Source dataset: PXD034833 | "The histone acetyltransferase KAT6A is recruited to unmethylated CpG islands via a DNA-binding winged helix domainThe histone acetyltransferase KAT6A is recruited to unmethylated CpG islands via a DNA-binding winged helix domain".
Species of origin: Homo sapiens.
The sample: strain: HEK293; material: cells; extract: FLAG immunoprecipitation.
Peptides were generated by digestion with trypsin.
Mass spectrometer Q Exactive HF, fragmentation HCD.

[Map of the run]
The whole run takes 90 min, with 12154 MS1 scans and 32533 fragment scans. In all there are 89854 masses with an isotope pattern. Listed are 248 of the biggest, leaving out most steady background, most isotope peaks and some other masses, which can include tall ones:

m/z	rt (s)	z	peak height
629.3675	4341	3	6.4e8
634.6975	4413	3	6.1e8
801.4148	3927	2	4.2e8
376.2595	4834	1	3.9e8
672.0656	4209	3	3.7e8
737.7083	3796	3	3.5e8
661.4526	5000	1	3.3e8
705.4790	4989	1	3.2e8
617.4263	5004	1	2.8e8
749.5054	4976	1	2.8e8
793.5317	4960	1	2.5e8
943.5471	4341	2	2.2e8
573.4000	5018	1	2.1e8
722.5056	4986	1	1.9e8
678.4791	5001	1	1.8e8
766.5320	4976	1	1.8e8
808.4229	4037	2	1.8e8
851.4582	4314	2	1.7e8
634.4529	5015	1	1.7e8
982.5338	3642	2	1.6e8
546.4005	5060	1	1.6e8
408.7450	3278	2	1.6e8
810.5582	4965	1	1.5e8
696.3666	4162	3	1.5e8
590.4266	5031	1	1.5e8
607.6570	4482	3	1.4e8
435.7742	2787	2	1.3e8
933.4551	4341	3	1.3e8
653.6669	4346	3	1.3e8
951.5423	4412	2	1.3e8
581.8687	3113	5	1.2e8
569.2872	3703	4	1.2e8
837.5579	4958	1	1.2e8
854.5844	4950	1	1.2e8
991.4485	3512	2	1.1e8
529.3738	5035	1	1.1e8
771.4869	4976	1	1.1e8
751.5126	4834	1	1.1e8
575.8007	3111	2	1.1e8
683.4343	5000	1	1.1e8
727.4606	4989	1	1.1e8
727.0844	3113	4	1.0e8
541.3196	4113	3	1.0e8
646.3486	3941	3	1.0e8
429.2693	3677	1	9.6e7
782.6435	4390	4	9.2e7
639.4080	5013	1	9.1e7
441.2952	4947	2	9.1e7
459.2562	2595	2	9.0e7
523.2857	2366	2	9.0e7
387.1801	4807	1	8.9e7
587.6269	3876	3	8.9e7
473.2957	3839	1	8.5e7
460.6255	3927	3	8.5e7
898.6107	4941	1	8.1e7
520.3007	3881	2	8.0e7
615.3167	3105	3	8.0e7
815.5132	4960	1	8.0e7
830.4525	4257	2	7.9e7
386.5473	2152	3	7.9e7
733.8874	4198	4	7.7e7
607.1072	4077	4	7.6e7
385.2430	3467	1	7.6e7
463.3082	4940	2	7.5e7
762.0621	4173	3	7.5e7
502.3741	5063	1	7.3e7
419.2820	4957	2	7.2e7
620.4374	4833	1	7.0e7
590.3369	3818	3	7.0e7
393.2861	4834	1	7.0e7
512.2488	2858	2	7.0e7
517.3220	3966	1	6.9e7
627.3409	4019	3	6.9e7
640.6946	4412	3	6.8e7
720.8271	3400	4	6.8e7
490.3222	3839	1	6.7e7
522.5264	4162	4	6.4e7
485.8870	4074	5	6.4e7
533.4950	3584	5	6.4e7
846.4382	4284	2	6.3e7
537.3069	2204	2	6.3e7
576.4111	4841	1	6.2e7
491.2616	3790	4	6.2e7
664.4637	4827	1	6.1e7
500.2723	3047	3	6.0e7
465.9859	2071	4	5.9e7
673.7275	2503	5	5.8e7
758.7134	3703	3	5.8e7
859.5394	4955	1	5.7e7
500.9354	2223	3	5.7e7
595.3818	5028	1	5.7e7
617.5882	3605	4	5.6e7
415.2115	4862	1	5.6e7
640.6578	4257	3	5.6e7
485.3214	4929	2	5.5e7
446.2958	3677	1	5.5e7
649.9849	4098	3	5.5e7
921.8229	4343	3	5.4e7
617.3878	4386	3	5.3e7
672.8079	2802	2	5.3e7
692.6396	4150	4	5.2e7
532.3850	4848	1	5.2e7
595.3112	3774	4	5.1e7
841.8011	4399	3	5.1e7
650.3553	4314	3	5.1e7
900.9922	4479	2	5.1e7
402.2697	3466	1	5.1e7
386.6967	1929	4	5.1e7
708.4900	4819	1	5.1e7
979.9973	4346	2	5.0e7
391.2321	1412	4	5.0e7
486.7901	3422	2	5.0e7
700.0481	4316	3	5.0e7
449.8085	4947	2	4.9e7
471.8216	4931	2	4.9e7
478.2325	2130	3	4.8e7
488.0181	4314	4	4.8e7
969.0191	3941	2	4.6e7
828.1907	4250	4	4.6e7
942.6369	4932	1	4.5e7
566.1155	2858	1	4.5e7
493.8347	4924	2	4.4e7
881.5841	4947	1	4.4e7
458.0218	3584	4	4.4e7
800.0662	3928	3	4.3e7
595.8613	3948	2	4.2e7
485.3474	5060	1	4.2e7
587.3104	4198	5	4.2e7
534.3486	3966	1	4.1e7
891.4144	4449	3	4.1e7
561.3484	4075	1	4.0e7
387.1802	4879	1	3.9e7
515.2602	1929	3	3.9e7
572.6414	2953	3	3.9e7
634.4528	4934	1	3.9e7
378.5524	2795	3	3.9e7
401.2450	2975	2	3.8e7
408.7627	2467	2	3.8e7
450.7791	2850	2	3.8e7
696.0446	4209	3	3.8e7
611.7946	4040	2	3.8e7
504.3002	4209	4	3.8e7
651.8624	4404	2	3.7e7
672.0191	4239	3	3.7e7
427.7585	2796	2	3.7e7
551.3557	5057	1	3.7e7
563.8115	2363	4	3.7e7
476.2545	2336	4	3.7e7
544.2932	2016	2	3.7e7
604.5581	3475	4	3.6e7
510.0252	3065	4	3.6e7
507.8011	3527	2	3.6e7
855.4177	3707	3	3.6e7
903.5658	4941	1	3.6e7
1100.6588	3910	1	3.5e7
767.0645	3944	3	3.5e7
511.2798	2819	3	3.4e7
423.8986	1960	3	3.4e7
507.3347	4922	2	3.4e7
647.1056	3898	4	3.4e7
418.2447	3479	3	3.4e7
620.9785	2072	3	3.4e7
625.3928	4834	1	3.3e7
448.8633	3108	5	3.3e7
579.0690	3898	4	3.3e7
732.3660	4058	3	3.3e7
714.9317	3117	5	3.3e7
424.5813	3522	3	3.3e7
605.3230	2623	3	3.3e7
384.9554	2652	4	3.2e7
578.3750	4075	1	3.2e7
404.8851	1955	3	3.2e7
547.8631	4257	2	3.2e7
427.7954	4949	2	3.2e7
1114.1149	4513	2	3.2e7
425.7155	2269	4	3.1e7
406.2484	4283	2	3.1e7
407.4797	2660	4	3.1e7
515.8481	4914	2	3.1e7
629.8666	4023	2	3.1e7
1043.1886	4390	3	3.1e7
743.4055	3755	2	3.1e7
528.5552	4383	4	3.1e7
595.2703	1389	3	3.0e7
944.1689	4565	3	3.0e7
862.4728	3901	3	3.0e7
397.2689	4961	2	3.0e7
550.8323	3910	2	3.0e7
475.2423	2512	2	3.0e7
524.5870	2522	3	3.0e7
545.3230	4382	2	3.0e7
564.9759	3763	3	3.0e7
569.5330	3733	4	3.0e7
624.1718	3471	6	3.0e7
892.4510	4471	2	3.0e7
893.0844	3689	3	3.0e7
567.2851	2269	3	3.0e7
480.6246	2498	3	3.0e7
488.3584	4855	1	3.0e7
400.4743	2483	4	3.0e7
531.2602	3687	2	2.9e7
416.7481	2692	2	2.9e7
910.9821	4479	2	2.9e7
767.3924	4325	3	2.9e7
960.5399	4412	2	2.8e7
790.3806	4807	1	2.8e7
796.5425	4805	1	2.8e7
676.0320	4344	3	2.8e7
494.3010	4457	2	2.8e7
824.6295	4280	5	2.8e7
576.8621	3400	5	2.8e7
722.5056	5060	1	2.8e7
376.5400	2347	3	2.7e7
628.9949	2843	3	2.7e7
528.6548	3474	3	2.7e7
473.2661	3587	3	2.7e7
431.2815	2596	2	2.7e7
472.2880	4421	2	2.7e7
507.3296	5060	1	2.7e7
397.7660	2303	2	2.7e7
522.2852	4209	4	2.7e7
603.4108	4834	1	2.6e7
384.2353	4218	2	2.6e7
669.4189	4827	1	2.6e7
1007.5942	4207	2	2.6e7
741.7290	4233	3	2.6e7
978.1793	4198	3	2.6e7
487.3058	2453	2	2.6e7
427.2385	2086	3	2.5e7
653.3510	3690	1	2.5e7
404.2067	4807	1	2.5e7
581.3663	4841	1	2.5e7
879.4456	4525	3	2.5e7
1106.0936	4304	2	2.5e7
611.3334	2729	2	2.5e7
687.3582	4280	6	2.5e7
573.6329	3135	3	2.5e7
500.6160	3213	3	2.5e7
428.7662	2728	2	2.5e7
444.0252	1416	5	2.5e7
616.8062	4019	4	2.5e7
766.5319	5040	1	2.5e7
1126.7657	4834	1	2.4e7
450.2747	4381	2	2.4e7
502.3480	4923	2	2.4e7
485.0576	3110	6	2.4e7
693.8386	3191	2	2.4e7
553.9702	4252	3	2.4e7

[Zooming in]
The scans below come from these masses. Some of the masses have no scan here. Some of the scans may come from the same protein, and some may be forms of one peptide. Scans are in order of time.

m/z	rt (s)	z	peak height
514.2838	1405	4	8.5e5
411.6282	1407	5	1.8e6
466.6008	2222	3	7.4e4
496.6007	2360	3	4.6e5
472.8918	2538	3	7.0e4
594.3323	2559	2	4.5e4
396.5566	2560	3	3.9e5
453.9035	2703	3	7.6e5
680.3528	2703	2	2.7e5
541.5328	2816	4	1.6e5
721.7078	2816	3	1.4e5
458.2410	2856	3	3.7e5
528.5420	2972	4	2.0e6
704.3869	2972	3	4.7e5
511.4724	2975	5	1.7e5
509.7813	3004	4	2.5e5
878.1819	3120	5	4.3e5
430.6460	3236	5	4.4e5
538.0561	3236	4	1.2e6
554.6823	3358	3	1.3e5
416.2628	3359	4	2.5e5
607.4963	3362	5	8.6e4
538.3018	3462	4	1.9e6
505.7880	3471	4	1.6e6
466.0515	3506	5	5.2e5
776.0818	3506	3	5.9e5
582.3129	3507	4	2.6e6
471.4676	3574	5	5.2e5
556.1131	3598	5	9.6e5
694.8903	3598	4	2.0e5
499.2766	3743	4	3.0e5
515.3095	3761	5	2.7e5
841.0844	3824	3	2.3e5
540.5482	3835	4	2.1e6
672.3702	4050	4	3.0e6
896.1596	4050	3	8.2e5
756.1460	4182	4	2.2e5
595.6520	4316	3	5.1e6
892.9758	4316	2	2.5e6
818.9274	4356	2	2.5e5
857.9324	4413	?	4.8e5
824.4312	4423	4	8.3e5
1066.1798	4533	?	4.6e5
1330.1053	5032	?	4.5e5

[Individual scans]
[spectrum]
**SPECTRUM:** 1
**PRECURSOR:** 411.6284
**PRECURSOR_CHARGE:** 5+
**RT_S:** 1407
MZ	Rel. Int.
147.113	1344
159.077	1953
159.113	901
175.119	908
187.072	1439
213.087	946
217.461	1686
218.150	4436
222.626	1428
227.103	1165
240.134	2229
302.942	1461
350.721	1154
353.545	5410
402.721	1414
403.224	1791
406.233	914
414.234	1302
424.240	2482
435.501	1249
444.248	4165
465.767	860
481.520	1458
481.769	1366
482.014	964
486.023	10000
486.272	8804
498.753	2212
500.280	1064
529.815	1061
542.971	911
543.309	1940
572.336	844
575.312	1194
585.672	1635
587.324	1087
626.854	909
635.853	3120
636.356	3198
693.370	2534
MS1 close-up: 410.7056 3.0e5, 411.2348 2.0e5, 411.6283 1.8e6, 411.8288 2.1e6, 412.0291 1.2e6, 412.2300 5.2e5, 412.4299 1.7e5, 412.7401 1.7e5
Fragment annotation: y1 +K at 147.113 | y2 +A at 218.150 | y4 +PE at 444.248 | y4²⁺ at 222.626 | y5 +K at 572.336 | y6²⁺ +K at 350.721 | y9²⁺ +TKE at 529.815 | y9³⁺ at 353.545 | y10²⁺ +D at 587.324 | y11²⁺ +P at 635.853 | y11³⁺ at 424.240 | y14³⁺ +VEK at 542.971 | y15³⁺ +K at 585.672 | b9²⁺ at 498.753 | y7-H2O²⁺ at 406.233 | y11-H2O²⁺ at 626.854 | internal GEKV at 414.234 | y11²⁺+i at 636.356
Shortlist:
#1 [Acetyl]-AGEKVEKPDTKEKKPEAK: very likely
#2 AGEK[Acetyl]VEKPDTKEKKPEAK: long shot
Same sequence; the site is what is uncertain.
Source protein: Large ribosomal subunit protein eL6 (RPL6, Q02878)

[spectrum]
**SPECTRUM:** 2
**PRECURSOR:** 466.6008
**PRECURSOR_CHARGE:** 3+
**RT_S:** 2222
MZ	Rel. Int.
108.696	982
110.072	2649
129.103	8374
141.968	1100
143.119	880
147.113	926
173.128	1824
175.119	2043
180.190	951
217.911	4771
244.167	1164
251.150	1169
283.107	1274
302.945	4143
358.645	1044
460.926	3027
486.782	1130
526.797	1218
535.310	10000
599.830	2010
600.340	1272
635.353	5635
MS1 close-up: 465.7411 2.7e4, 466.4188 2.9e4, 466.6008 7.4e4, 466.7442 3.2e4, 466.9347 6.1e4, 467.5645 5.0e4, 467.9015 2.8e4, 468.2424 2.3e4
Fragment annotation: y1 +R at 175.119 | y8²⁺ at 486.782 | y9²⁺ +P at 535.310 | y10²⁺ +E at 599.830 | y11²⁺ +A at 635.353 | y9-NH3²⁺ at 526.797 | prec-NH3³⁺ at 460.926
Shortlist:
#1 KAEPEALQSLRR: very likely
Source protein: MSL complex subunit 3 (MSL3, Q8N5Y2)

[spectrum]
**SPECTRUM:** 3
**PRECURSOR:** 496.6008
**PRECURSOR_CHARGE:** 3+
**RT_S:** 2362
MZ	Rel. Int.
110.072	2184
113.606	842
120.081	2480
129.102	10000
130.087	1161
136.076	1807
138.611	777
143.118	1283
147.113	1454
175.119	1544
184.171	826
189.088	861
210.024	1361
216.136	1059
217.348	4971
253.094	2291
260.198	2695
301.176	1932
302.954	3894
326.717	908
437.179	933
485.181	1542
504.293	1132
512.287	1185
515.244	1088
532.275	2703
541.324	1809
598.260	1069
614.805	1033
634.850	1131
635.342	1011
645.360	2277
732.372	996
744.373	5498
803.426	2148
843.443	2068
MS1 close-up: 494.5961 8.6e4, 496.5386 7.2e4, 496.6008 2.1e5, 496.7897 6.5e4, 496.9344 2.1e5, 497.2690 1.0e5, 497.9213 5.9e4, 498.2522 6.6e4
Fragment annotation: y1 +K at 147.113 | y2 +L at 260.198 | y4 +HD at 512.287 | y6 +TM at 744.373 | y7 +V at 843.443 | b5 at 532.275 | b6 +L at 645.360 | b11²⁺ at 614.805 | y1-H2O at 129.102 | y1-NH3 at 130.087 | b5-NH3 at 515.244 | internal TMHD at 485.181 | imm(H) at 110.072
Shortlist:
#1 KTSSQLVTMHDLK: near certain
Source protein: General transcription factor 3C polypeptide 5 (GTF3C5, Q9Y5Q8)

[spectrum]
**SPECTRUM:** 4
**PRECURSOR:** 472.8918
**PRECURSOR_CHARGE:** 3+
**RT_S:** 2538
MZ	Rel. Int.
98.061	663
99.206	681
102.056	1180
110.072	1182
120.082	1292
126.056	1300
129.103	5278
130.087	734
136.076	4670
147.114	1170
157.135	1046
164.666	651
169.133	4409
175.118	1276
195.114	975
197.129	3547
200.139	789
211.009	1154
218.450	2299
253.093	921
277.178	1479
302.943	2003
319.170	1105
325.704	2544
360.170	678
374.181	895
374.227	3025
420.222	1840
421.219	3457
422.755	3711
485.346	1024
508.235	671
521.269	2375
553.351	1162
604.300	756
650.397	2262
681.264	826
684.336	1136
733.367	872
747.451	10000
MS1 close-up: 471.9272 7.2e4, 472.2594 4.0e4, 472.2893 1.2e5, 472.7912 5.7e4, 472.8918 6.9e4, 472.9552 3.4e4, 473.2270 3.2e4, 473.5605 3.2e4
Fragment annotation: y1 +R at 175.118 | y3 +GS at 319.170 | y4 +T at 420.222 | y5 +T at 521.269 | y6 +Y at 684.336 | b3 +KC[Carbamidomethyl]A at 360.170 | b5 +ML at 604.300 | imm(E) at 102.056 | imm(Y) at 136.076
Shortlist:
#1 KC[Carbamidomethyl]AMLEYTTGSR: near certain
Source protein: General transcription factor 3C polypeptide 1 (GTF3C1, Q12789)

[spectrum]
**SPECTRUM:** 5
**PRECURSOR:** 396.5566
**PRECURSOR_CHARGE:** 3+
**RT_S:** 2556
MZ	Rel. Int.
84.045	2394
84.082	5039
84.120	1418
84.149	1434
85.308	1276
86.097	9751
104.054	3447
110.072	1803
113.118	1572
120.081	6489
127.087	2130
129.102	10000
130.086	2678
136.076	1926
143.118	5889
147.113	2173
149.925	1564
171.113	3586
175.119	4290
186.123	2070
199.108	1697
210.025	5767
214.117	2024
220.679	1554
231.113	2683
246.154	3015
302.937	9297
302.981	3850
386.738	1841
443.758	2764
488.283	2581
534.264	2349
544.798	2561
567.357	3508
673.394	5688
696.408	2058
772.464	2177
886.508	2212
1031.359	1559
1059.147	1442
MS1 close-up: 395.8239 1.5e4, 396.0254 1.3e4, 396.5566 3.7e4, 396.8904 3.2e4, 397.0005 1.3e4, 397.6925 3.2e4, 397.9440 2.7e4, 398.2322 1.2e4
Fragment annotation: y1 +R at 175.119 | y2 +A at 246.154 | y4 +LE at 488.283 | y6 +GK at 673.394 | y7 +V at 772.464 | y7²⁺ at 386.738 | y8 +N at 886.508 | y8²⁺ at 443.758 | y10²⁺ +AM at 544.798 | b2 +VA at 171.113 | a2 at 143.118 | imm(E-H2O) at 84.045 | imm(K-NH3) at 84.082 | imm(L/I) at 86.097 | imm(M) at 104.054
Shortlist:
#1 VAMNVGKLEAR: near certain
Source protein: General transcription factor 3C polypeptide 1 (GTF3C1, Q12789)

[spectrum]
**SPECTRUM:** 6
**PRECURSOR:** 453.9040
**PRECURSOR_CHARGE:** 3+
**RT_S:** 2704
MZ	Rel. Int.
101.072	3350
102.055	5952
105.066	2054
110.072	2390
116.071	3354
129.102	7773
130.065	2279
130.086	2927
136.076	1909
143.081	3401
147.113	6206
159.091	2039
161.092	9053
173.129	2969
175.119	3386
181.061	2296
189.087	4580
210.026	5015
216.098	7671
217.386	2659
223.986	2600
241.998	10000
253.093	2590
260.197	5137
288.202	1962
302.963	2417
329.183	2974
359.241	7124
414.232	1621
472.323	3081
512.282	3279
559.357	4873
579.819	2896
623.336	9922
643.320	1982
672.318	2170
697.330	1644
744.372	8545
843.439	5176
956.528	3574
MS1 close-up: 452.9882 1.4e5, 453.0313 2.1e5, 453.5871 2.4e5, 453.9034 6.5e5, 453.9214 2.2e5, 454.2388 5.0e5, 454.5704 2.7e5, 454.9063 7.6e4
Relative to scan 3, the neutral mass is about 128.09 Da lighter. Recurring here: scan 3's y1, y2, y4, y6 and y7.
Fragment annotation: y1 +K at 147.113 | y2 +L at 260.197 | y4 +HD at 512.282 | y5 +M at 643.320 | y6 +T at 744.372 | y7 +V at 843.439 | y8 +L at 956.528 | b2 +TS at 189.087 | y1-H2O at 129.102 | y1-NH3 at 130.086 | a2 at 161.092 | internal SQL at 329.183 | imm(Q) at 101.072 | imm(H) at 110.072
Shortlist:
#1 TSSQLVTMHDLK: near certain
Source protein: General transcription factor 3C polypeptide 5 (GTF3C5, Q9Y5Q8)

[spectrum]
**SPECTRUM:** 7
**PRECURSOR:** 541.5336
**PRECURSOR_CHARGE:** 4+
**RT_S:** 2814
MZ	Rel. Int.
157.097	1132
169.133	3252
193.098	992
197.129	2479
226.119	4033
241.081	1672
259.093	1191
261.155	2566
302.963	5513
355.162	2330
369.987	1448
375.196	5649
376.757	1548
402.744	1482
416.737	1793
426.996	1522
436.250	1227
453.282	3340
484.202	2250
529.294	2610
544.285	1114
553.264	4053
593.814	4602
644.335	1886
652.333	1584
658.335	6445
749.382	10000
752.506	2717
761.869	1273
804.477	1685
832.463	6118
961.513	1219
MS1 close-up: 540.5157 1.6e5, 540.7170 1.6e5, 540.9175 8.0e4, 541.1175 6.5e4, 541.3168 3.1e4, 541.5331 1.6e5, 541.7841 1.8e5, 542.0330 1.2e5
Fragment annotation: y2 +NK at 261.155 | y4 +YE at 553.264 | y5 +V at 652.333 | y6 +P at 749.382 | y6²⁺ at 375.196 | b7 at 832.463 | b7²⁺ at 416.737 | b9²⁺ +PQ at 529.294 | b10²⁺ +E at 593.814 | b11²⁺ +E at 658.335 | a7 at 804.477 | internal VP-CO at 169.133 | internal VP at 197.129 | internal PQ at 226.119 | internal EE-H2O at 241.081 | internal EE at 259.093 | internal PQE at 355.162 | internal PQEE at 484.202
Shortlist:
#1 RVKEGYVPQEEVPVYENK: very likely
Source protein: Partner of Y14 and mago (PYM1, Q9BRP8)

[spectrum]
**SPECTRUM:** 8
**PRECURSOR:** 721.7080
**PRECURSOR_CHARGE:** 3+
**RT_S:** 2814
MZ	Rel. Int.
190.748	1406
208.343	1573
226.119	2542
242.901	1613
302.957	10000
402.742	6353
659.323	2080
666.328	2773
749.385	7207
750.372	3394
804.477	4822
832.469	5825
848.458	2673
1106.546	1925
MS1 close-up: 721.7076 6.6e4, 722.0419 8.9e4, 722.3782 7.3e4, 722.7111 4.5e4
Fragment annotation: y6 at 749.385 | y7 +V at 848.458 | y9 +EE at 1106.546 | y11²⁺ +PQ at 666.328 | b7 at 832.469 | a7 at 804.477
Shortlist:
#1 RVKEGYVPQEEVPVYENK: toss-up
Source protein: Partner of Y14 and mago (PYM1, Q9BRP8), if the peptide is right

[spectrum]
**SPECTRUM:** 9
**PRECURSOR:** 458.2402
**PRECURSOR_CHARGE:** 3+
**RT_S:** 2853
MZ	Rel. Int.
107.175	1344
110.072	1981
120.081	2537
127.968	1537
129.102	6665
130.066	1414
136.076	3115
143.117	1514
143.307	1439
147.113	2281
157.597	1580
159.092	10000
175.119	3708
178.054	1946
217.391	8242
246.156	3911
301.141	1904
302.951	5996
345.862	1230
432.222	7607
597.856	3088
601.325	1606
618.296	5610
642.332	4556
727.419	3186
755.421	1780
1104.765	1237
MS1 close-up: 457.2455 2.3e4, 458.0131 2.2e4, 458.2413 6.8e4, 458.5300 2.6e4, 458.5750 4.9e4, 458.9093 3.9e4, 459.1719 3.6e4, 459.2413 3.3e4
Fragment annotation: y1 +R at 175.119 | y2 +A at 246.156 | y4 +GE at 432.222 | y5 +W at 618.296 | y10²⁺ at 601.325 | b6 at 642.332 | b7 +I at 755.421 | y5-NH3²⁺ at 301.141 | a7 at 727.419 | imm(W) at 159.092
Shortlist:
#1 GNSRLNIWGEAR: near certain
Source protein: General transcription factor 3C polypeptide 1 (GTF3C1, Q12789)

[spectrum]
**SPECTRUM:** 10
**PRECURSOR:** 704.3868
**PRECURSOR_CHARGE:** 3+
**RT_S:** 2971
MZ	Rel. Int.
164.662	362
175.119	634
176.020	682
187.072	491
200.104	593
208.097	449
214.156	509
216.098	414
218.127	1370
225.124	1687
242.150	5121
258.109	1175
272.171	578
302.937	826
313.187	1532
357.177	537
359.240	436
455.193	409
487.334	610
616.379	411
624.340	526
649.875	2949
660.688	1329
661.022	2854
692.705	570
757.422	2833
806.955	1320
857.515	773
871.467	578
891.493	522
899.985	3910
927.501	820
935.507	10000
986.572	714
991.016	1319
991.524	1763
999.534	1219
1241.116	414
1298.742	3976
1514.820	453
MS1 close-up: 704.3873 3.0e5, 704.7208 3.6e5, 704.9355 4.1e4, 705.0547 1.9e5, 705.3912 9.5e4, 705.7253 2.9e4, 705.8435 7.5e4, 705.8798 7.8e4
Fragment annotation: y1 +R at 175.119 | y3 +LA at 359.240 | y4 +K at 487.334 | y5 +E at 616.379 | y7 +QL at 857.515 | y8 +E at 986.572 | y11 +PSK at 1298.742 | y11²⁺ at 649.875 | y13²⁺ +SQ at 757.422 | y14²⁺ +V at 806.955 | y16²⁺ +GE at 899.985 | y17²⁺ +A at 935.507 | y18²⁺ +Q at 999.534 | b2 +IQ at 242.150 | b3 +A at 313.187 | y18-NH3²⁺ at 991.016 | b2-NH3 at 225.124 | a2 at 214.156 | internal GE at 187.072 | internal QA at 200.104 | internal SQ at 216.098 | internal EQ at 258.109 | internal AGEV at 357.177 | y18-NH3²⁺+i at 991.524
Shortlist:
#1 IQAGEVSQPSKEQLEKLAR: near certain
Source protein: Partner of Y14 and mago (PYM1, Q9BRP8)

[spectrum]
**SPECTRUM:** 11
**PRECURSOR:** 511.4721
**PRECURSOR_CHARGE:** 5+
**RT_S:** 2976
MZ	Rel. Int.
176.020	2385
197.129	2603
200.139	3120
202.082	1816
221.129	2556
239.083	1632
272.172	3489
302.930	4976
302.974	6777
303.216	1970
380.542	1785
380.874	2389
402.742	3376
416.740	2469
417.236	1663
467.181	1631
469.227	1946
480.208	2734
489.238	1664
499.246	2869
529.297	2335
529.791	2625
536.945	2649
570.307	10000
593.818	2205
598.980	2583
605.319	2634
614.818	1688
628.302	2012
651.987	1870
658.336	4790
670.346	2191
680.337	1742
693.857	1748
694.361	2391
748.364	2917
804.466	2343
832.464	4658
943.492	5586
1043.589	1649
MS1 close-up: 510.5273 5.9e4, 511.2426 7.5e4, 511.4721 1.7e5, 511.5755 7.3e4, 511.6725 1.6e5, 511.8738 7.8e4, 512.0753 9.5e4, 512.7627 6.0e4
Relative to scan 7, the neutral mass is about 390.22 Da heavier. The peaks in common include scan 7's b7, b7²⁺, b9²⁺, b10²⁺ and b11²⁺. Shifted by that mass, divided by the ion's charge: that scan's y4 to 943.492 (y7 here), y6²⁺ to 570.307 (y9²⁺ here).
Fragment annotation: y7 at 943.492 | y9²⁺ +PV at 570.307 | y9³⁺ at 380.542 | b7 at 832.464 | b7²⁺ at 416.740 | b9²⁺ +PQ at 529.297 | b10²⁺ +E at 593.818 | b11²⁺ +E at 658.336 | internal PVYE at 489.238 | y9³⁺+i at 380.874
Shortlist:
#1 RVKEGYVPQEEVPVYENKYVK: very likely
Source protein: Partner of Y14 and mago (PYM1, Q9BRP8)

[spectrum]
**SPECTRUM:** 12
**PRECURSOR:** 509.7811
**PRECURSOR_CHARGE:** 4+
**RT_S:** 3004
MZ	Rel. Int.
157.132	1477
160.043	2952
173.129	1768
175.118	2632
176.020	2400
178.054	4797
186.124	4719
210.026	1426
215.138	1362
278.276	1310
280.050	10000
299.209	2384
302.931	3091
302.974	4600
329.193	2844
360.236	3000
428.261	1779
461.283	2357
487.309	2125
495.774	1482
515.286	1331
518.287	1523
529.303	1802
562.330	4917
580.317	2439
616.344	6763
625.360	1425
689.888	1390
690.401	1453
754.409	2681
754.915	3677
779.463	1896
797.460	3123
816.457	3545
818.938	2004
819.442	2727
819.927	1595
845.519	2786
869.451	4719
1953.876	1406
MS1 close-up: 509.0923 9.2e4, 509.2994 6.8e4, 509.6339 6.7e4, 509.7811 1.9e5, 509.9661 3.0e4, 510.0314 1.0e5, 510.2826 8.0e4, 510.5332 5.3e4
Fragment annotation: y1 +R at 175.118 | y3 +GK at 360.236 | y4 +T at 461.283 | y5 +T at 562.330 | y8 +GLL at 845.519 | y9²⁺ +K at 487.309 | y11²⁺ +FE at 625.360 | y12²⁺ +E at 689.888 | y13²⁺ +E at 754.409 | y14²⁺ +E at 818.938 | y15²⁺ +T at 869.451 | b2 +GK at 186.124 | b3 +I at 299.209 | b5 +TE at 529.303 | y13²⁺+i at 754.915 | y14²⁺+i at 819.442
Shortlist:
#1 GKITEEEFEKGLLTTGKR: near certain
Source protein: ATP-dependent RNA helicase DDX55 (DDX55, Q8NHQ9)
Probably co-isolated: LRLQAQSLSTVGPR, charge 3, m/z 509.30; its peaks: y3 at 329.193 | y4 at 428.261 | y6 at 616.344 | b7 at 797.460 | y8 at 816.457

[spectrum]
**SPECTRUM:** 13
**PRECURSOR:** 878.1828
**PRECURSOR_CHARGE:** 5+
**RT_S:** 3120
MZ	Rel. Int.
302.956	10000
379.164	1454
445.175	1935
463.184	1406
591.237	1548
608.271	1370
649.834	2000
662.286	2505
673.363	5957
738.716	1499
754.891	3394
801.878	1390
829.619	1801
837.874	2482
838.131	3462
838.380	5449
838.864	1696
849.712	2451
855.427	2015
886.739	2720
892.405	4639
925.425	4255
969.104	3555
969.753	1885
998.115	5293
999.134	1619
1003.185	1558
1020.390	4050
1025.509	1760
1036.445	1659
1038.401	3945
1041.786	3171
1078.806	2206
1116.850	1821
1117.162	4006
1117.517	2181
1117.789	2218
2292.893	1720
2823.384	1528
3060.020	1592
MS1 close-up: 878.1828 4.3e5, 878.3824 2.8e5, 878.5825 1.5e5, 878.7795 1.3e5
Fragment annotation: none
Shortlist: unassigned

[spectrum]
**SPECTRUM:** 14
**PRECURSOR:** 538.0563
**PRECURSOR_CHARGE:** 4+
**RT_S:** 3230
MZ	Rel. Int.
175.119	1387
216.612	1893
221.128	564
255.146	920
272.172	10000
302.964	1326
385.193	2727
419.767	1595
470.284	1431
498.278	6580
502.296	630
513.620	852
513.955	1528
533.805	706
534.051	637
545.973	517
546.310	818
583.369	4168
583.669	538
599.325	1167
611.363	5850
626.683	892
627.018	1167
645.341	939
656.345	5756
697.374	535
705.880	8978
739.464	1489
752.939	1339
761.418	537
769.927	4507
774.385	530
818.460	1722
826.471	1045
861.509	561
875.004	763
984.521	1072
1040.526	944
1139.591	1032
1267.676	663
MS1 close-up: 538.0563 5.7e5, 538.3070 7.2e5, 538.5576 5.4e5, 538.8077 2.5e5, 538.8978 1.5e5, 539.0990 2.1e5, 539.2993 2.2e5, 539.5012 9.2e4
Fragment annotation: y1 +R at 175.119 | y2 +P at 272.172 | y5 +MIE at 645.341 | y6 +E at 774.385 | y8 +PL at 984.521 | y10²⁺ +GR at 599.325 | y11²⁺ +N at 656.345 | y12²⁺ +V at 705.880 | y13²⁺ +K at 769.927 | y13³⁺ at 513.620 | y14²⁺ +I at 826.471 | b4 at 385.193 | b5 +L at 498.278 | b6 +I at 611.363 | b7 +K at 739.464 | b8²⁺ +V at 419.767 | b14²⁺ at 752.939 | b14³⁺ at 502.296 | b15²⁺ +M at 818.460 | b15³⁺ at 545.973 | b16²⁺ +I at 875.004 | b16³⁺ at 583.669 | b17³⁺ +E at 626.683 | y2-NH3 at 255.146 | y12-NH3²⁺ at 697.374 | y13-NH3²⁺ at 761.418 | a5 at 470.284 | a6 at 583.369 | prec-NH3⁴⁺ at 533.805 | y13³⁺+i at 513.955 | b15³⁺+i at 546.310 | b17³⁺+i at 627.018
Shortlist:
#1 RGNGLIKVNGRPLEMIEPR: near certain
Source protein: Small ribosomal subunit protein uS9 (RPS16, P62249)

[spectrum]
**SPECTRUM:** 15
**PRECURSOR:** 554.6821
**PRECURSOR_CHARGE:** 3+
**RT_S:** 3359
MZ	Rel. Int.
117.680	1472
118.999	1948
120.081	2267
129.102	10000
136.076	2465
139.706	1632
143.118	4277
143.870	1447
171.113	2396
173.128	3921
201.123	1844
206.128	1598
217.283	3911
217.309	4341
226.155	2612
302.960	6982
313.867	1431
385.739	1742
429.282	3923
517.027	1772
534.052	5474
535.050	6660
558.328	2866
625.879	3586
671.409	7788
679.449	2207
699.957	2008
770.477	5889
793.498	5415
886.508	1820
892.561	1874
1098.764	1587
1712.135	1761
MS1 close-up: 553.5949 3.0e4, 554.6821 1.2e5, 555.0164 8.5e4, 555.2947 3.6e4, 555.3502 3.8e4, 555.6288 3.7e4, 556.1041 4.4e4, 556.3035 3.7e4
Fragment annotation: y4 at 429.282 | y5 +E at 558.328 | y6 +L at 671.409 | y7 +V at 770.477 | y7²⁺ at 385.739 | y12²⁺ at 625.879 | b2 +GL at 171.113 | b7 at 679.449 | b8 +N at 793.498 | b9 +V at 892.561 | y1-H2O at 129.102 | a2 at 143.118
Shortlist:
#1 GLLKPGLNVVLEGPKK: near certain
Source protein: Probable rRNA-processing protein EBP2 (EBNA1BP2, Q99848)

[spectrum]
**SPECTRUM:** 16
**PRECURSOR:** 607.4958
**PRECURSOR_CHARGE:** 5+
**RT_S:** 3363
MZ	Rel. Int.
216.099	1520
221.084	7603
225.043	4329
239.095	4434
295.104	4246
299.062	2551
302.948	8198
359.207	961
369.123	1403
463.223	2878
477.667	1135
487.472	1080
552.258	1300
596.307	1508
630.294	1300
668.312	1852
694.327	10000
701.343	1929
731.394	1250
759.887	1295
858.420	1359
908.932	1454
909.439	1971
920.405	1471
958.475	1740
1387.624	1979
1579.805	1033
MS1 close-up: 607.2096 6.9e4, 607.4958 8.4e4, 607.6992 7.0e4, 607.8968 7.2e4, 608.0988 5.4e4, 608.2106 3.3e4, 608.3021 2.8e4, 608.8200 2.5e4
Fragment annotation: y11 at 1387.624 | y11²⁺ at 694.327 | y11³⁺ at 463.223 | y14²⁺ +NTI at 858.420 | y15²⁺ +T at 908.932 | y16²⁺ +V at 958.475 | b8 at 920.405 | y15²⁺+i at 909.439
Shortlist:
#1 INNAC[Carbamidomethyl]FEAVVVTNTIPQEDKMKHC[Carbamidomethyl]SK: toss-up
Source protein: Ribose-phosphate pyrophosphokinase 1 (PRPS1, P60891), if the peptide is right

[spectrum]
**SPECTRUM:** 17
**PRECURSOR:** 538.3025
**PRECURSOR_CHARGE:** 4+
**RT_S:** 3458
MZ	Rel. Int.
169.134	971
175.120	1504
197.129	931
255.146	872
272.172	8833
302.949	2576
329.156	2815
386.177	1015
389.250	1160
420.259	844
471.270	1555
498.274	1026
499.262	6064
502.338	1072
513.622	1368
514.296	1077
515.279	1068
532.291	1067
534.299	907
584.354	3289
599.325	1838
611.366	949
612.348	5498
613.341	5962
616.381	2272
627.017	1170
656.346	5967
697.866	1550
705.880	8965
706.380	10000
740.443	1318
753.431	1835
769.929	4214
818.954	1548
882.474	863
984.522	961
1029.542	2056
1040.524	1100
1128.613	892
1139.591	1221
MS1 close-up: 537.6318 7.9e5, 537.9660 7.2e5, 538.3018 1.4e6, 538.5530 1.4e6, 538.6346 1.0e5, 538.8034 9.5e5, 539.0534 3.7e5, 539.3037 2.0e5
Compared with scan 14, the neutral mass is about 0.98 Da heavier. The peaks in common include that scan's y1, y2, y8, y10²⁺, y11²⁺, y12²⁺, y13²⁺ and y13³⁺. Moved by the same mass, divided by the ion's charge: scan 14's b4 to 386.177, b5 to 499.262, b6 to 612.348, b7 to 740.443, b8²⁺ to 420.259.
Fragment annotation: y1 +R at 175.120 | y2 +P at 272.172 | y4 +IE at 514.296 | y8 at 984.522 | y10²⁺ +GR at 599.325 | y11²⁺ +N at 656.346 | y12²⁺ +V at 705.880 | y13²⁺ +K at 769.929 | y13³⁺ at 513.622 | b3 +RGN[Deamidated] at 329.156 | b4 +G at 386.177 | b5 +L at 499.262 | b6 +I at 612.348 | b7 +K at 740.443 | b8²⁺ +V at 420.259 | b14²⁺ at 753.431 | b15²⁺ +M at 818.954 | b17³⁺ +IE at 627.017 | y2-NH3 at 255.146 | a5 at 471.270 | a6 at 584.354 | y12²⁺+i at 706.380
Shortlist:
#1 RGN[Deamidated]GLIKVNGRPLEMIEPR: near certain
Source protein: Small ribosomal subunit protein uS9 (RPS16, P62249)

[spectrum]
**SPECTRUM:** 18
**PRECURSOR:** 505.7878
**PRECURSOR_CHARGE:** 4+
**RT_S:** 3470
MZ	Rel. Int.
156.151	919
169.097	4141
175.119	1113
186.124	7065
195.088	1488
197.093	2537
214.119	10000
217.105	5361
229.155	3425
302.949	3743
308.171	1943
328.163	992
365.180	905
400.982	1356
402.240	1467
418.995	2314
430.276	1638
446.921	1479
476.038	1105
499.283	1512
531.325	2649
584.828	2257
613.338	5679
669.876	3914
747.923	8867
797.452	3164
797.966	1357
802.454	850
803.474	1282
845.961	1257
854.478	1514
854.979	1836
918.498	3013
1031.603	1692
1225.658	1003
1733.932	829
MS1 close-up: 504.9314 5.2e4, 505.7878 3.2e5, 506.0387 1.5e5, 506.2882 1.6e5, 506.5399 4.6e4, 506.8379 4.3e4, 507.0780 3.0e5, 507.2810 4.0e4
Fragment annotation: y1 +R at 175.119 | y4 +ALA at 430.276 | y5 +T at 531.325 | y8 +SGK at 803.474 | y8²⁺ at 402.240 | y9 +D at 918.498 | y11²⁺ +HI at 584.828 | y12 +G at 1225.658 | y12²⁺ at 613.338 | y13²⁺ +L at 669.876 | y13³⁺ at 446.921 | y15²⁺ +GV at 747.923 | y16²⁺ +V at 797.452 | y17²⁺ +N at 854.478 | b2 +VN at 214.119 | y17-NH3²⁺ at 845.961 | b2-NH3 at 197.093 | a2 at 186.124 | internal GH at 195.088 | internal LGH at 308.171 | internal NVN at 328.163 | y17²⁺+i at 854.979
Shortlist:
#1 VNVNVGVLGHIDSGKTALAR: near certain
Source protein: Selenocysteine-specific elongation factor (EEFSEC, P57772)

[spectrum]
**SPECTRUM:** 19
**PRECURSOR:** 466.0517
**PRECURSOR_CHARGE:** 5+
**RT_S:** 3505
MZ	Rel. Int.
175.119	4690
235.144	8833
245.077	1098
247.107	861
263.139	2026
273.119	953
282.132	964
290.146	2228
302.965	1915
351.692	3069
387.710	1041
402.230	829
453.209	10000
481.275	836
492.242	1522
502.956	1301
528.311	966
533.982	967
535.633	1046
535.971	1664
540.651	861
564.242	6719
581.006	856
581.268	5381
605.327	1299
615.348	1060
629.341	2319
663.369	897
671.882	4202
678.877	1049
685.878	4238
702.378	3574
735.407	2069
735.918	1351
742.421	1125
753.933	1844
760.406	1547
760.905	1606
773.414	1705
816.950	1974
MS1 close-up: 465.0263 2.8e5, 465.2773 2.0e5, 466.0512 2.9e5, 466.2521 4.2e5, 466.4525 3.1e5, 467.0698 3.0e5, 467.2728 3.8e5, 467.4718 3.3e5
Fragment annotation: y1 +R at 175.119 | y2 +D at 290.146 | y3 +Y at 453.209 | y4 +Q at 581.268 | b2 +YV at 263.139 | b13²⁺ at 760.406 | b14²⁺ +L at 816.950 | y2-NH3 at 273.119 | y4-NH3 at 564.242 | y4-H2O²⁺ at 282.132 | a2 at 235.144 | internal DE at 245.077 | b13²⁺+i at 760.905
Shortlist:
#1 YVDEASKKEIKDILIQYDR: very likely
Source protein: Small ribosomal subunit protein uS9 (RPS16, P62249)

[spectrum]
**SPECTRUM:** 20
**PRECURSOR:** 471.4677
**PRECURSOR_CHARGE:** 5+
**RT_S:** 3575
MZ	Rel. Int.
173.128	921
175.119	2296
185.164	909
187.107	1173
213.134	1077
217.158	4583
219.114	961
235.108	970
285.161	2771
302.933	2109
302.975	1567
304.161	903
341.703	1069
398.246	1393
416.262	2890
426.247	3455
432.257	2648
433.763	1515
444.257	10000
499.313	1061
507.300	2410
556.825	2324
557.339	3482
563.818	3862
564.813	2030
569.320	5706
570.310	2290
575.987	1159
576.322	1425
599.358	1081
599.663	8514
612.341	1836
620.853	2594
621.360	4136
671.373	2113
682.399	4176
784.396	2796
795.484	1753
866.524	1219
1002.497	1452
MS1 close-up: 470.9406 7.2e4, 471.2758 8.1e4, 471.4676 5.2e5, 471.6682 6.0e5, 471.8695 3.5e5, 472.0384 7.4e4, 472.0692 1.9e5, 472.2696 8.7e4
Fragment annotation: y1 +R at 175.119 | y2 +E at 304.161 | y3 +K at 432.257 | y4 +H at 569.320 | y4²⁺ at 285.161 | y5 +I at 682.399 | y5²⁺ at 341.703 | y6 +L at 795.484 | y6²⁺ at 398.246 | y7 +A at 866.524 | y7²⁺ at 433.763 | y8²⁺ +F at 507.300 | y9²⁺ +D at 564.813 | y11²⁺ +NV at 671.373 | y14³⁺ +DRL at 575.987 | y15³⁺ +A at 599.663 | b4 at 444.257 | b5 +I at 557.339 | b10²⁺ at 563.818 | b4-H2O at 426.247 | a4 at 416.262 | internal FA at 219.114 | y14³⁺+i at 576.322
Shortlist:
#1 RVTSIADRLNVDFALIHKER: near certain
Source protein: Ribose-phosphate pyrophosphokinase 1 (PRPS1, P60891)

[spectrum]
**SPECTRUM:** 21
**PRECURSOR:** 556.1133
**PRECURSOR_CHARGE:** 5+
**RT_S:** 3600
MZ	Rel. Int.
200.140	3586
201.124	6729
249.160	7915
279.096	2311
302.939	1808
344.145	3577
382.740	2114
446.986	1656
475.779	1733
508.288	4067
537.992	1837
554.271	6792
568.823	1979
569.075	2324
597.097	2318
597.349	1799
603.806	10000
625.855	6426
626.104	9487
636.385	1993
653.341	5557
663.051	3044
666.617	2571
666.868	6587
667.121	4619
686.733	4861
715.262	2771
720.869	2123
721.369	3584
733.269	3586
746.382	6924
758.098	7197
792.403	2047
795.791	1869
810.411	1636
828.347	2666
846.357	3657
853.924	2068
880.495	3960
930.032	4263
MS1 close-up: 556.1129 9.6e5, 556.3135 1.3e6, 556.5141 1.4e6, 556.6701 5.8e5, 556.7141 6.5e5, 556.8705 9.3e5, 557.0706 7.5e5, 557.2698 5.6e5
Fragment annotation: y4 at 508.288 | y5 +K at 636.385 | y6²⁺ +K at 382.740 | y8²⁺ +GE at 475.779 | y15²⁺ at 880.495 | y16²⁺ +V at 930.032 | y17³⁺ +K at 663.051 | y18³⁺ +A at 686.733 | y20³⁺ +DV at 758.098 | y21³⁺ +I at 795.791 | a2 at 249.160 | internal DID at 344.145
Shortlist:
#1 LYDIDVAKVNTLIRPDGEKKAYVR: very likely
Source protein: Large ribosomal subunit protein uL23 (RPL23A, P62750)

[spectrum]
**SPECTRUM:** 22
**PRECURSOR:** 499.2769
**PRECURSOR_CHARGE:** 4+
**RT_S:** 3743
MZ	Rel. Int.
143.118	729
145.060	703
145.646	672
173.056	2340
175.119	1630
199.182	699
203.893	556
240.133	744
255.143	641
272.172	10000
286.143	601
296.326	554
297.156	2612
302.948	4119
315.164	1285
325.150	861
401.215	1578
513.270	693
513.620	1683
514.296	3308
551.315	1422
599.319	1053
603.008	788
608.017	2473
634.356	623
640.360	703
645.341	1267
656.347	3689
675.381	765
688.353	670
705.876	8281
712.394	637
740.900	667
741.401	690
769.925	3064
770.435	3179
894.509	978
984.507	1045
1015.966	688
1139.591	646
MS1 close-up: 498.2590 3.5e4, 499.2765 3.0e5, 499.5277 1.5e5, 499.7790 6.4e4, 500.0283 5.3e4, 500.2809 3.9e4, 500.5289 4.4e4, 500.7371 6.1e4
Against scan 17, this peptide measures about 156.10 Da lighter. Shared peaks include that scan's y2, y4, y8, y10²⁺, y11²⁺, y12²⁺, y13²⁺ and y13³⁺. Shifted by that mass, divided by the ion's charge: that scan's b3 to 173.056 (b2 here), b14²⁺ to 675.381 (b13²⁺ here), b15²⁺ to 740.900 (b14²⁺ here).
Fragment annotation: y1 +R at 175.119 | y2 +P at 272.172 | y3 +E at 401.215 | y4 +I at 514.296 | y5 +M at 645.341 | y8 +PLE at 984.507 | y10²⁺ +GR at 599.319 | y11²⁺ +N at 656.347 | y12²⁺ +V at 705.876 | y13²⁺ +K at 769.925 | y13³⁺ at 513.620 | y14³⁺ +I at 551.315 | y16³⁺ +GL at 608.017 | b2 +GN[Deamidated] at 173.056 | b13²⁺ at 675.381 | b14²⁺ +M at 740.900 | y2-NH3 at 255.143 | b4-H2O at 325.150 | a2 at 145.060 | b14²⁺+i at 741.401
Shortlist:
#1 GN[Deamidated]GLIKVNGRPLEMIEPR: very likely
Source protein: Small ribosomal subunit protein uS9 (RPS16, P62249)

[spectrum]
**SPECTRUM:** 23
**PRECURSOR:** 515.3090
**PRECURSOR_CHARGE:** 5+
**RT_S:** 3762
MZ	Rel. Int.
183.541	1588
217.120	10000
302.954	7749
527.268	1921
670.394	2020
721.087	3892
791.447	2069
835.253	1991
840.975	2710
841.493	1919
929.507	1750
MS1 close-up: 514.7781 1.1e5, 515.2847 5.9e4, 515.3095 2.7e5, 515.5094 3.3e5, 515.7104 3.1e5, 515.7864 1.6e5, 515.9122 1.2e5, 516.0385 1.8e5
Fragment annotation: y9 at 929.507 | y13²⁺ at 670.394 | y15²⁺ +LE at 791.447 | y16²⁺ +V at 840.975 | y21³⁺ at 721.087
Shortlist:
#1 GLLKPGLNVVLEGPKKAVNDVNGLK: toss-up
Source protein: Probable rRNA-processing protein EBP2 (EBNA1BP2, Q99848), if the peptide is right

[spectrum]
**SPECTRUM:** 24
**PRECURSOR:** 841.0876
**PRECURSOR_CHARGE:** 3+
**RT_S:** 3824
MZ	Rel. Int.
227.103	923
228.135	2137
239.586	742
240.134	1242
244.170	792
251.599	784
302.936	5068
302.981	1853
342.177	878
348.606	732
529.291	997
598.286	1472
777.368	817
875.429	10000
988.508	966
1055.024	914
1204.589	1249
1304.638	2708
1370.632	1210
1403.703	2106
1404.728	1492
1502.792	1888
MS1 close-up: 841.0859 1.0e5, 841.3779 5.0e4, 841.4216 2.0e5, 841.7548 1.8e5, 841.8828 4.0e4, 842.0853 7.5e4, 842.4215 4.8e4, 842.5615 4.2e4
Fragment annotation: y7 at 875.429 | y8 +I at 988.508 | y11 +TNT at 1304.638 | y12 +V at 1403.703 | y13 +V at 1502.792 | y18²⁺ at 1055.024 | y21²⁺ +NNA at 1204.589 | b2 +IN at 228.135 | b3 +N at 342.177 | internal PQEDK at 598.286
Shortlist:
#1 INNAC[Carbamidomethyl]FEAVVVTNTIPQEDKMK: very likely
Source protein: Ribose-phosphate pyrophosphokinase 1 (PRPS1, P60891)

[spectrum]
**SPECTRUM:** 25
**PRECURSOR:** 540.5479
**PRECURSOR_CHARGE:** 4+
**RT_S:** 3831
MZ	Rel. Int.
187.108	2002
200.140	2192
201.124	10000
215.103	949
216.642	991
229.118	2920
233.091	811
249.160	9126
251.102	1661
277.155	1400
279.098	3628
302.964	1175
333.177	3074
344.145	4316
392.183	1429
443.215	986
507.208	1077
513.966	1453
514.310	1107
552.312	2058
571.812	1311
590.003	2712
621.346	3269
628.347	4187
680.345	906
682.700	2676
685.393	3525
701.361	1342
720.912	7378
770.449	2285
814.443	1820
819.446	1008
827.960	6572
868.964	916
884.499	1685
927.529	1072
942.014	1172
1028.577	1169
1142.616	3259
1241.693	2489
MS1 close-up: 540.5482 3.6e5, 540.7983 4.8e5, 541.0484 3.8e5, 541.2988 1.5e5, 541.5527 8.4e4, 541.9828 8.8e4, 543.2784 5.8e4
Compared with scan 21, this peptide measures about 617.37 Da lighter. Moved by the same mass, divided by the ion's charge: that scan's y15²⁺ to 571.812 (y10²⁺ here), y16²⁺ to 621.346 (y11²⁺ here), y20³⁺ to 552.312 (y15³⁺ here), y21³⁺ to 590.003 (y16³⁺ here).
Fragment annotation: y3 +GEK at 333.177 | y6 +RPD at 701.361 | y7 +I at 814.443 | y8 +L at 927.529 | y9 +T at 1028.577 | y10 +N at 1142.616 | y10²⁺ at 571.812 | y11 +V at 1241.693 | y11²⁺ at 621.346 | y12²⁺ +K at 685.393 | y13²⁺ +A at 720.912 | y14²⁺ +V at 770.449 | y14³⁺ at 513.966 | y15²⁺ +D at 827.960 | y15³⁺ at 552.312 | y16²⁺ +I at 884.499 | y16³⁺ at 590.003 | y17²⁺ +D at 942.014 | y17³⁺ at 628.347 | y18³⁺ +Y at 682.700 | b2 +LY at 277.155 | b3 +D at 392.183 | y15-NH3²⁺ at 819.446 | a2 at 249.160 | internal DV-CO at 187.108 | internal AK at 200.140 | internal DI-CO at 201.124 | internal DV at 215.103 | internal DI at 229.118 | internal YD-CO at 251.102 | internal YD at 279.098 | internal DID at 344.145 | internal DIDV at 443.215 | internal YDID at 507.208
Shortlist:
#1 LYDIDVAKVNTLIRPDGEK: near certain
Source protein: Large ribosomal subunit protein uL23 (RPL23A, P62750)

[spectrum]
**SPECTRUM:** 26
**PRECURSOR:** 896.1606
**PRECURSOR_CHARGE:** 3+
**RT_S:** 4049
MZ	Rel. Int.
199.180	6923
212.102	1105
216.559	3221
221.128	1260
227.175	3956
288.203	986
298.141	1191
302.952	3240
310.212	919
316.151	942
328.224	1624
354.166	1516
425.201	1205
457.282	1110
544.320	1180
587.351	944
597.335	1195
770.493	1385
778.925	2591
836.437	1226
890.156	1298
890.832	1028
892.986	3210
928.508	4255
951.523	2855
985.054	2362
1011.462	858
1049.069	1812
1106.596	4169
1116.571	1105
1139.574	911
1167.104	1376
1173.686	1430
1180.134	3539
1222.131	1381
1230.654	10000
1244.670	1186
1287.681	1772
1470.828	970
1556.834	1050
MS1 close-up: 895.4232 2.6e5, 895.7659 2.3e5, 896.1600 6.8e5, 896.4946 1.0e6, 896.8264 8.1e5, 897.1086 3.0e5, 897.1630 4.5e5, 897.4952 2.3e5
Fragment annotation: y4 at 457.282 | y5 +S at 544.320 | y7 +LL at 770.493 | y12 at 1244.670 | y15 +SPK at 1556.834 | y15²⁺ at 778.925 | y16²⁺ +D at 836.437 | y17²⁺ +L at 892.986 | y18²⁺ +A at 928.508 | y19²⁺ +L at 985.054 | y20²⁺ +Q at 1049.069 | y21²⁺ +D at 1106.596 | y22²⁺ +F at 1180.134 | y23²⁺ +T at 1230.654 | b2 +IL at 227.175 | b3 +T at 328.224 | y23-NH3²⁺ at 1222.131 | b3-H2O at 310.212 | a2 at 199.180 | prec-H2O³⁺ at 890.156 | internal LDS-H2O at 298.141 | internal LDS at 316.151
Shortlist:
#1 ILTFDQLALDSPKGC[Carbamidomethyl]GTVLLSGPRK: near certain
Source protein: Large ribosomal subunit protein eL18 (RPL18, Q07020)

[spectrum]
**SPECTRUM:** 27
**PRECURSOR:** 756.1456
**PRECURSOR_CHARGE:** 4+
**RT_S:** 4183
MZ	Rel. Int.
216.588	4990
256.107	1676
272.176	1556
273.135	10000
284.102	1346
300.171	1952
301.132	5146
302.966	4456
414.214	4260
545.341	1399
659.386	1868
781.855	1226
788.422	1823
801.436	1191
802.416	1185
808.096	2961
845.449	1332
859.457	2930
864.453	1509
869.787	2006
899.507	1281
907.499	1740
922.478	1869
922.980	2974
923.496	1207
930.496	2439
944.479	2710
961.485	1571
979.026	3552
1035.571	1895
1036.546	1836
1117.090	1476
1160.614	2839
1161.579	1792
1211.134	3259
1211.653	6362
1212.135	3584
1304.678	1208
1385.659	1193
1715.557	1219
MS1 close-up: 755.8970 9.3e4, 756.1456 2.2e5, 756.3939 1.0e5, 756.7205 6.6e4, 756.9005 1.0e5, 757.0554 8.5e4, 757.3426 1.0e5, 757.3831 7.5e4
Fragment annotation: y5 at 545.341 | y6 +N at 659.386 | y7 +E at 788.422 | y8 +A at 859.457 | y9 +A at 930.496 | y15²⁺ at 801.436 | y17²⁺ +NQ at 922.478 | y18²⁺ +I at 979.026 | y19²⁺ +I at 1035.571 | y21²⁺ +SY at 1160.614 | y22²⁺ +T at 1211.134 | y23³⁺ +W at 869.787 | y24³⁺ +I at 907.499 | b2 +NW at 301.132 | b3 +I at 414.214 | b19²⁺ at 1117.090 | b2-NH3 at 284.102 | a2 at 273.135 | internal WI-CO at 272.176 | internal WI at 300.171 | y17²⁺+i at 922.980
Shortlist:
#1 NWIWTSYIINQAKKENTAAENGLTVR as its M+1 isotope: near certain
Source protein: General transcription factor 3C polypeptide 1 (GTF3C1, Q12789)

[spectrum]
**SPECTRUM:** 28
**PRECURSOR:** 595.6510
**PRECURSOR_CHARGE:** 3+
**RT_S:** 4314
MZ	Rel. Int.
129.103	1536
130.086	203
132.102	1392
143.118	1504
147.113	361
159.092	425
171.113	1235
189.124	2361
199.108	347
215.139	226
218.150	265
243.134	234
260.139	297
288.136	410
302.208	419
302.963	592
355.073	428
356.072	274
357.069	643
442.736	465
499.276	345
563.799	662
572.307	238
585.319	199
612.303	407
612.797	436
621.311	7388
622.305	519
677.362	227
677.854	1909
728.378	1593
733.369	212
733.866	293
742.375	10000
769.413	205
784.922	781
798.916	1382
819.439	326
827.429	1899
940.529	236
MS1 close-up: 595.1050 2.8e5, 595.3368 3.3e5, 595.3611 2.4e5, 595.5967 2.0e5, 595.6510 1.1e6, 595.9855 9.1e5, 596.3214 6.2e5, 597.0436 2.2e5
Fragment annotation: y1 +L at 132.102 | y2 +G at 189.124 | y3 +L at 302.208 | b7²⁺ at 442.736 | b8²⁺ +L at 499.276 | b9²⁺ +E at 563.799 | b10²⁺ +D at 621.311 | b11²⁺ +L at 677.854 | b12²⁺ +E at 742.375 | b13²⁺ +L at 798.916 | b14²⁺ +G at 827.429 | y2-H2O at 171.113 | b10-H2O²⁺ at 612.303 | b10-NH3²⁺ at 612.797 | b12-H2O²⁺ at 733.369 | b12-NH3²⁺ at 733.866 | internal LE-CO at 215.139 | internal LE at 243.134
Shortlist:
#1 RRALEEELEDLELGL: near certain
Source protein: Partner of Y14 and mago (PYM1, Q9BRP8)

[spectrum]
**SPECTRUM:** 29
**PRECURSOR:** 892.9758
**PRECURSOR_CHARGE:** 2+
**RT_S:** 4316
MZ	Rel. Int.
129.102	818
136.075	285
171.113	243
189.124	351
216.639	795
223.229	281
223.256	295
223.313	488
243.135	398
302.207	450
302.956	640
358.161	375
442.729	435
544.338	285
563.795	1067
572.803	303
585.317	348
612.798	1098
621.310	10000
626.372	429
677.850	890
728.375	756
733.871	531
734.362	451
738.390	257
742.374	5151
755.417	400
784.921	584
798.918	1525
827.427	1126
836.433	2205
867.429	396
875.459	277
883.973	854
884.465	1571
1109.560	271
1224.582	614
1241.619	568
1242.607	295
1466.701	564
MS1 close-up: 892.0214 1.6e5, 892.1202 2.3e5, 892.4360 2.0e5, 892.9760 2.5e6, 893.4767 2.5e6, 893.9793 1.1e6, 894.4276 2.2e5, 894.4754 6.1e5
The same neutral mass as scan 28, in a different charge state and at about the same time. The peaks in common include scan 28's b9²⁺, b10²⁺, b11²⁺, b12²⁺, b13²⁺, b14²⁺, y2 and y3.
Fragment annotation: y2 +GL at 189.124 | y3 +L at 302.207 | y5 +LE at 544.338 | b5 at 626.372 | b6 +E at 755.417 | b7 +E at 884.465 | b7²⁺ at 442.729 | b9²⁺ +LE at 563.795 | b10 +D at 1241.619 | b10²⁺ at 621.310 | b11²⁺ +L at 677.850 | b12²⁺ +E at 742.374 | b13²⁺ +L at 798.918 | b14²⁺ +G at 827.427 | y2-H2O at 171.113 | b6-NH3 at 738.390 | b7-NH3 at 867.429 | b9-NH3 at 1109.560 | b10-NH3 at 1224.582 | b10-NH3²⁺ at 612.798 | b12-NH3 at 1466.701 | b12-NH3²⁺ at 733.871 | prec-H2O²⁺ at 883.973 | internal LE at 243.135 | internal LED at 358.161
Shortlist:
#1 RRALEEELEDLELGL: near certain
Source protein: Partner of Y14 and mago (PYM1, Q9BRP8)

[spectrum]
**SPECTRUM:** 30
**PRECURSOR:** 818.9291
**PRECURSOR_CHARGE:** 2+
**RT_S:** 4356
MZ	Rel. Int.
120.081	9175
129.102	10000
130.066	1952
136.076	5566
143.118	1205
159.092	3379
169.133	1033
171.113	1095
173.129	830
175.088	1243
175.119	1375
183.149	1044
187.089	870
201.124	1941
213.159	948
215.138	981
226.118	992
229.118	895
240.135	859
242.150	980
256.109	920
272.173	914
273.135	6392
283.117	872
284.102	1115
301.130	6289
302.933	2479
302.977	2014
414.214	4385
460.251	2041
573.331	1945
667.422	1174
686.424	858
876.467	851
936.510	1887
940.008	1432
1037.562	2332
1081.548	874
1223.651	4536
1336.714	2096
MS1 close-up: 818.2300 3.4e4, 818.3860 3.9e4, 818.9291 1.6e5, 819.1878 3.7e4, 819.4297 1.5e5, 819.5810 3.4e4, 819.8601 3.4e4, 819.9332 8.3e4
Fragment annotation: y4 at 460.251 | y5 +I at 573.331 | y6 +I at 686.424 | y8 +SY at 936.510 | y9 +T at 1037.562 | y10 +W at 1223.651 | y11 +I at 1336.714 | b2 +NW at 301.130 | b3 +I at 414.214 | y1-H2O at 129.102 | y2-NH3 at 201.124 | b2-H2O at 283.117 | b2-NH3 at 284.102 | a2 at 273.135 | imm(Y) at 136.076 | imm(W) at 159.092
Shortlist:
#1 NWIWTSYIINQAK: near certain
Source protein: General transcription factor 3C polypeptide 1 (GTF3C1, Q12789)

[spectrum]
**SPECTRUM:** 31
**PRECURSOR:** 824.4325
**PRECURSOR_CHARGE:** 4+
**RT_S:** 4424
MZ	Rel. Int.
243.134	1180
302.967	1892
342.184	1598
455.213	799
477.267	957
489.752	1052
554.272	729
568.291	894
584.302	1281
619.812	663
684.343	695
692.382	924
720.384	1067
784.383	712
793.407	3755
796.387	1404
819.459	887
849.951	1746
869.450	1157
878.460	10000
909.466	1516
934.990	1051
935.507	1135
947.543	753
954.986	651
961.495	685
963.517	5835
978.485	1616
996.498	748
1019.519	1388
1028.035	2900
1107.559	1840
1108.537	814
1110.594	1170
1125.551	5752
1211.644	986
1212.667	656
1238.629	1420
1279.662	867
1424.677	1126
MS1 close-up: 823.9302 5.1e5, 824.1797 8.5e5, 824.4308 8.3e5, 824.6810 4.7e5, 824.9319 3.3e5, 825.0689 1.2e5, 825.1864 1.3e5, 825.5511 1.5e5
Fragment annotation: y5 at 477.267 | y7 +KD at 720.384 | y8 +V at 819.459 | y9 +K at 947.543 | y10 +Y at 1110.594 | y11 +T at 1211.644 | y13²⁺ +TA at 692.382 | y15²⁺ +SD at 793.407 | y16²⁺ +L at 849.951 | y17²⁺ +G at 878.460 | y18²⁺ +L at 934.990 | y19²⁺ +G at 963.517 | y20²⁺ +E at 1028.035 | b3 +MPI at 342.184 | b5 +PE at 568.291 | b7 +LD at 796.387 | b8 +L at 909.466 | b9 +S at 996.498 | b10 +E at 1125.551 | b11 +L at 1238.629 | b13 +EG at 1424.677 | y17-H2O²⁺ at 869.450 | y19-NH3²⁺ at 954.986 | y20-NH3²⁺ at 1019.519 | b9-H2O at 978.485 | b10-H2O at 1107.559 | internal EL at 243.134 | internal PELD at 455.213
Shortlist:
#1 MPIPELDLSELEGLGLSDTATYKVKDSSVGK as its M+2 isotope: very likely
#2 PMIPELDLSELEGLGLSDTATYKVKDSSVGK as its M+2 isotope: long shot
These differ by one swap of neighbours.
Source protein: Protein AF1q (MLLT11, Q13015)

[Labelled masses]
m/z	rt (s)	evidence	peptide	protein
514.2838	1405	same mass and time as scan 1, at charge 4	[Acetyl]-AGEKVEKPDTKEKKPEAK (site uncertain)	RPL6
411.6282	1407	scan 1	[Acetyl]-AGEKVEKPDTKEKKPEAK (site uncertain)	RPL6
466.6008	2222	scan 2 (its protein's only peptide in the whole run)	KAEPEALQSLRR	MSL3 (rests on one peptide)
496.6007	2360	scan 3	KTSSQLVTMHDLK	GTF3C5
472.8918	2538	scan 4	KC[Carbamidomethyl]AMLEYTTGSR	GTF3C1
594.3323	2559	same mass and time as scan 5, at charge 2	VAMNVGKLEAR	GTF3C1
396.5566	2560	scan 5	VAMNVGKLEAR	GTF3C1
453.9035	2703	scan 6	TSSQLVTMHDLK	GTF3C5
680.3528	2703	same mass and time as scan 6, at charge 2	TSSQLVTMHDLK	GTF3C5
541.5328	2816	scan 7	RVKEGYVPQEEVPVYENK	PYM1
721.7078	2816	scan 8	RVKEGYVPQEEVPVYENK (uncertain)	PYM1, if the peptide is right
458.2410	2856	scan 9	GNSRLNIWGEAR	GTF3C1
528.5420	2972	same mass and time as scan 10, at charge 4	IQAGEVSQPSKEQLEKLAR	PYM1
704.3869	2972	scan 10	IQAGEVSQPSKEQLEKLAR	PYM1
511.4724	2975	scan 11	RVKEGYVPQEEVPVYENKYVK	PYM1
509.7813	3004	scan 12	GKITEEEFEKGLLTTGKR	DDX55
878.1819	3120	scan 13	unassigned	-
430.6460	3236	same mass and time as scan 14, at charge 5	RGNGLIKVNGRPLEMIEPR	RPS16
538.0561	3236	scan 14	RGNGLIKVNGRPLEMIEPR	RPS16
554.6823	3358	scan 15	GLLKPGLNVVLEGPKK	EBNA1BP2
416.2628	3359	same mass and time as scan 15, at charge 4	GLLKPGLNVVLEGPKK	EBNA1BP2
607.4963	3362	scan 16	INNAC[Carbamidomethyl]FEAVVVTNTIPQEDKMKHC[Carbamidomethyl]SK (uncertain)	PRPS1, if the peptide is right
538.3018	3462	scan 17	RGN[Deamidated]GLIKVNGRPLEMIEPR	RPS16
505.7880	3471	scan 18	VNVNVGVLGHIDSGKTALAR	EEFSEC
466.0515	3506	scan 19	YVDEASKKEIKDILIQYDR	RPS16
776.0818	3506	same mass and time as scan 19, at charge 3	YVDEASKKEIKDILIQYDR	RPS16
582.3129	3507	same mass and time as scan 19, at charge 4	YVDEASKKEIKDILIQYDR	RPS16
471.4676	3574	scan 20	RVTSIADRLNVDFALIHKER	PRPS1
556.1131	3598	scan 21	LYDIDVAKVNTLIRPDGEKKAYVR	RPL23A
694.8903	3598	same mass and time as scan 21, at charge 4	LYDIDVAKVNTLIRPDGEKKAYVR	RPL23A
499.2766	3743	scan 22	GN[Deamidated]GLIKVNGRPLEMIEPR	RPS16
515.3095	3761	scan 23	GLLKPGLNVVLEGPKKAVNDVNGLK (uncertain)	EBNA1BP2, if the peptide is right
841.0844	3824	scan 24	INNAC[Carbamidomethyl]FEAVVVTNTIPQEDKMK	PRPS1
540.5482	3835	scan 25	LYDIDVAKVNTLIRPDGEK	RPL23A
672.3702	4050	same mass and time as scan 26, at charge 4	ILTFDQLALDSPKGC[Carbamidomethyl]GTVLLSGPRK	RPL18
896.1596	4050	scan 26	ILTFDQLALDSPKGC[Carbamidomethyl]GTVLLSGPRK	RPL18
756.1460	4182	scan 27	NWIWTSYIINQAKKENTAAENGLTVR as its M+1 isotope	GTF3C1
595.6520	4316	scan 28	RRALEEELEDLELGL	PYM1
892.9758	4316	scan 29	RRALEEELEDLELGL	PYM1
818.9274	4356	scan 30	NWIWTSYIINQAK	GTF3C1
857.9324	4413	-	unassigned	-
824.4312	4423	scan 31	MPIPELDLSELEGLGLSDTATYKVKDSSVGK as its M+2 isotope	MLLT11
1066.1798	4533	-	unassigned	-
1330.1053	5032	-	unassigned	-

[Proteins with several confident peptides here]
- Scans 3 and 6: 2 peptides of General transcription factor 3C polypeptide 5 (GTF3C5, Q9Y5Q8). These scans cover residues 355-367 of its 519 residues.
- Scans 4, 5, 9, 27 and 30: 5 peptides of General transcription factor 3C polypeptide 1 (GTF3C1, Q12789). These scans cover residues 391-401, 1090-1101, 1130-1155 and 1171-1182 of its 2109 residues.
- Scans 7, 10, 11, 28 and 29: 4 peptides of Partner of Y14 and mago (PYM1, Q9BRP8). These scans cover residues 31-51 and 171-204 of its 204 residues. Scan 8 may belong here too.
- Scans 14, 17, 19 and 22: 3 peptides of Small ribosomal subunit protein uS9 (RPS16, P62249). These scans cover residues 27-45 and 99-117 of its 146 residues.
- Scans 20 and 24: 2 peptides of Ribose-phosphate pyrophosphokinase 1 (PRPS1, P60891). These scans cover residues 177-196 and 261-282 of its 318 residues. Scan 16 may belong here too.
- Scans 21 and 25: 2 peptides of Large ribosomal subunit protein uL23 (RPL23A, P62750). These scans cover residues 116-139 of its 156 residues.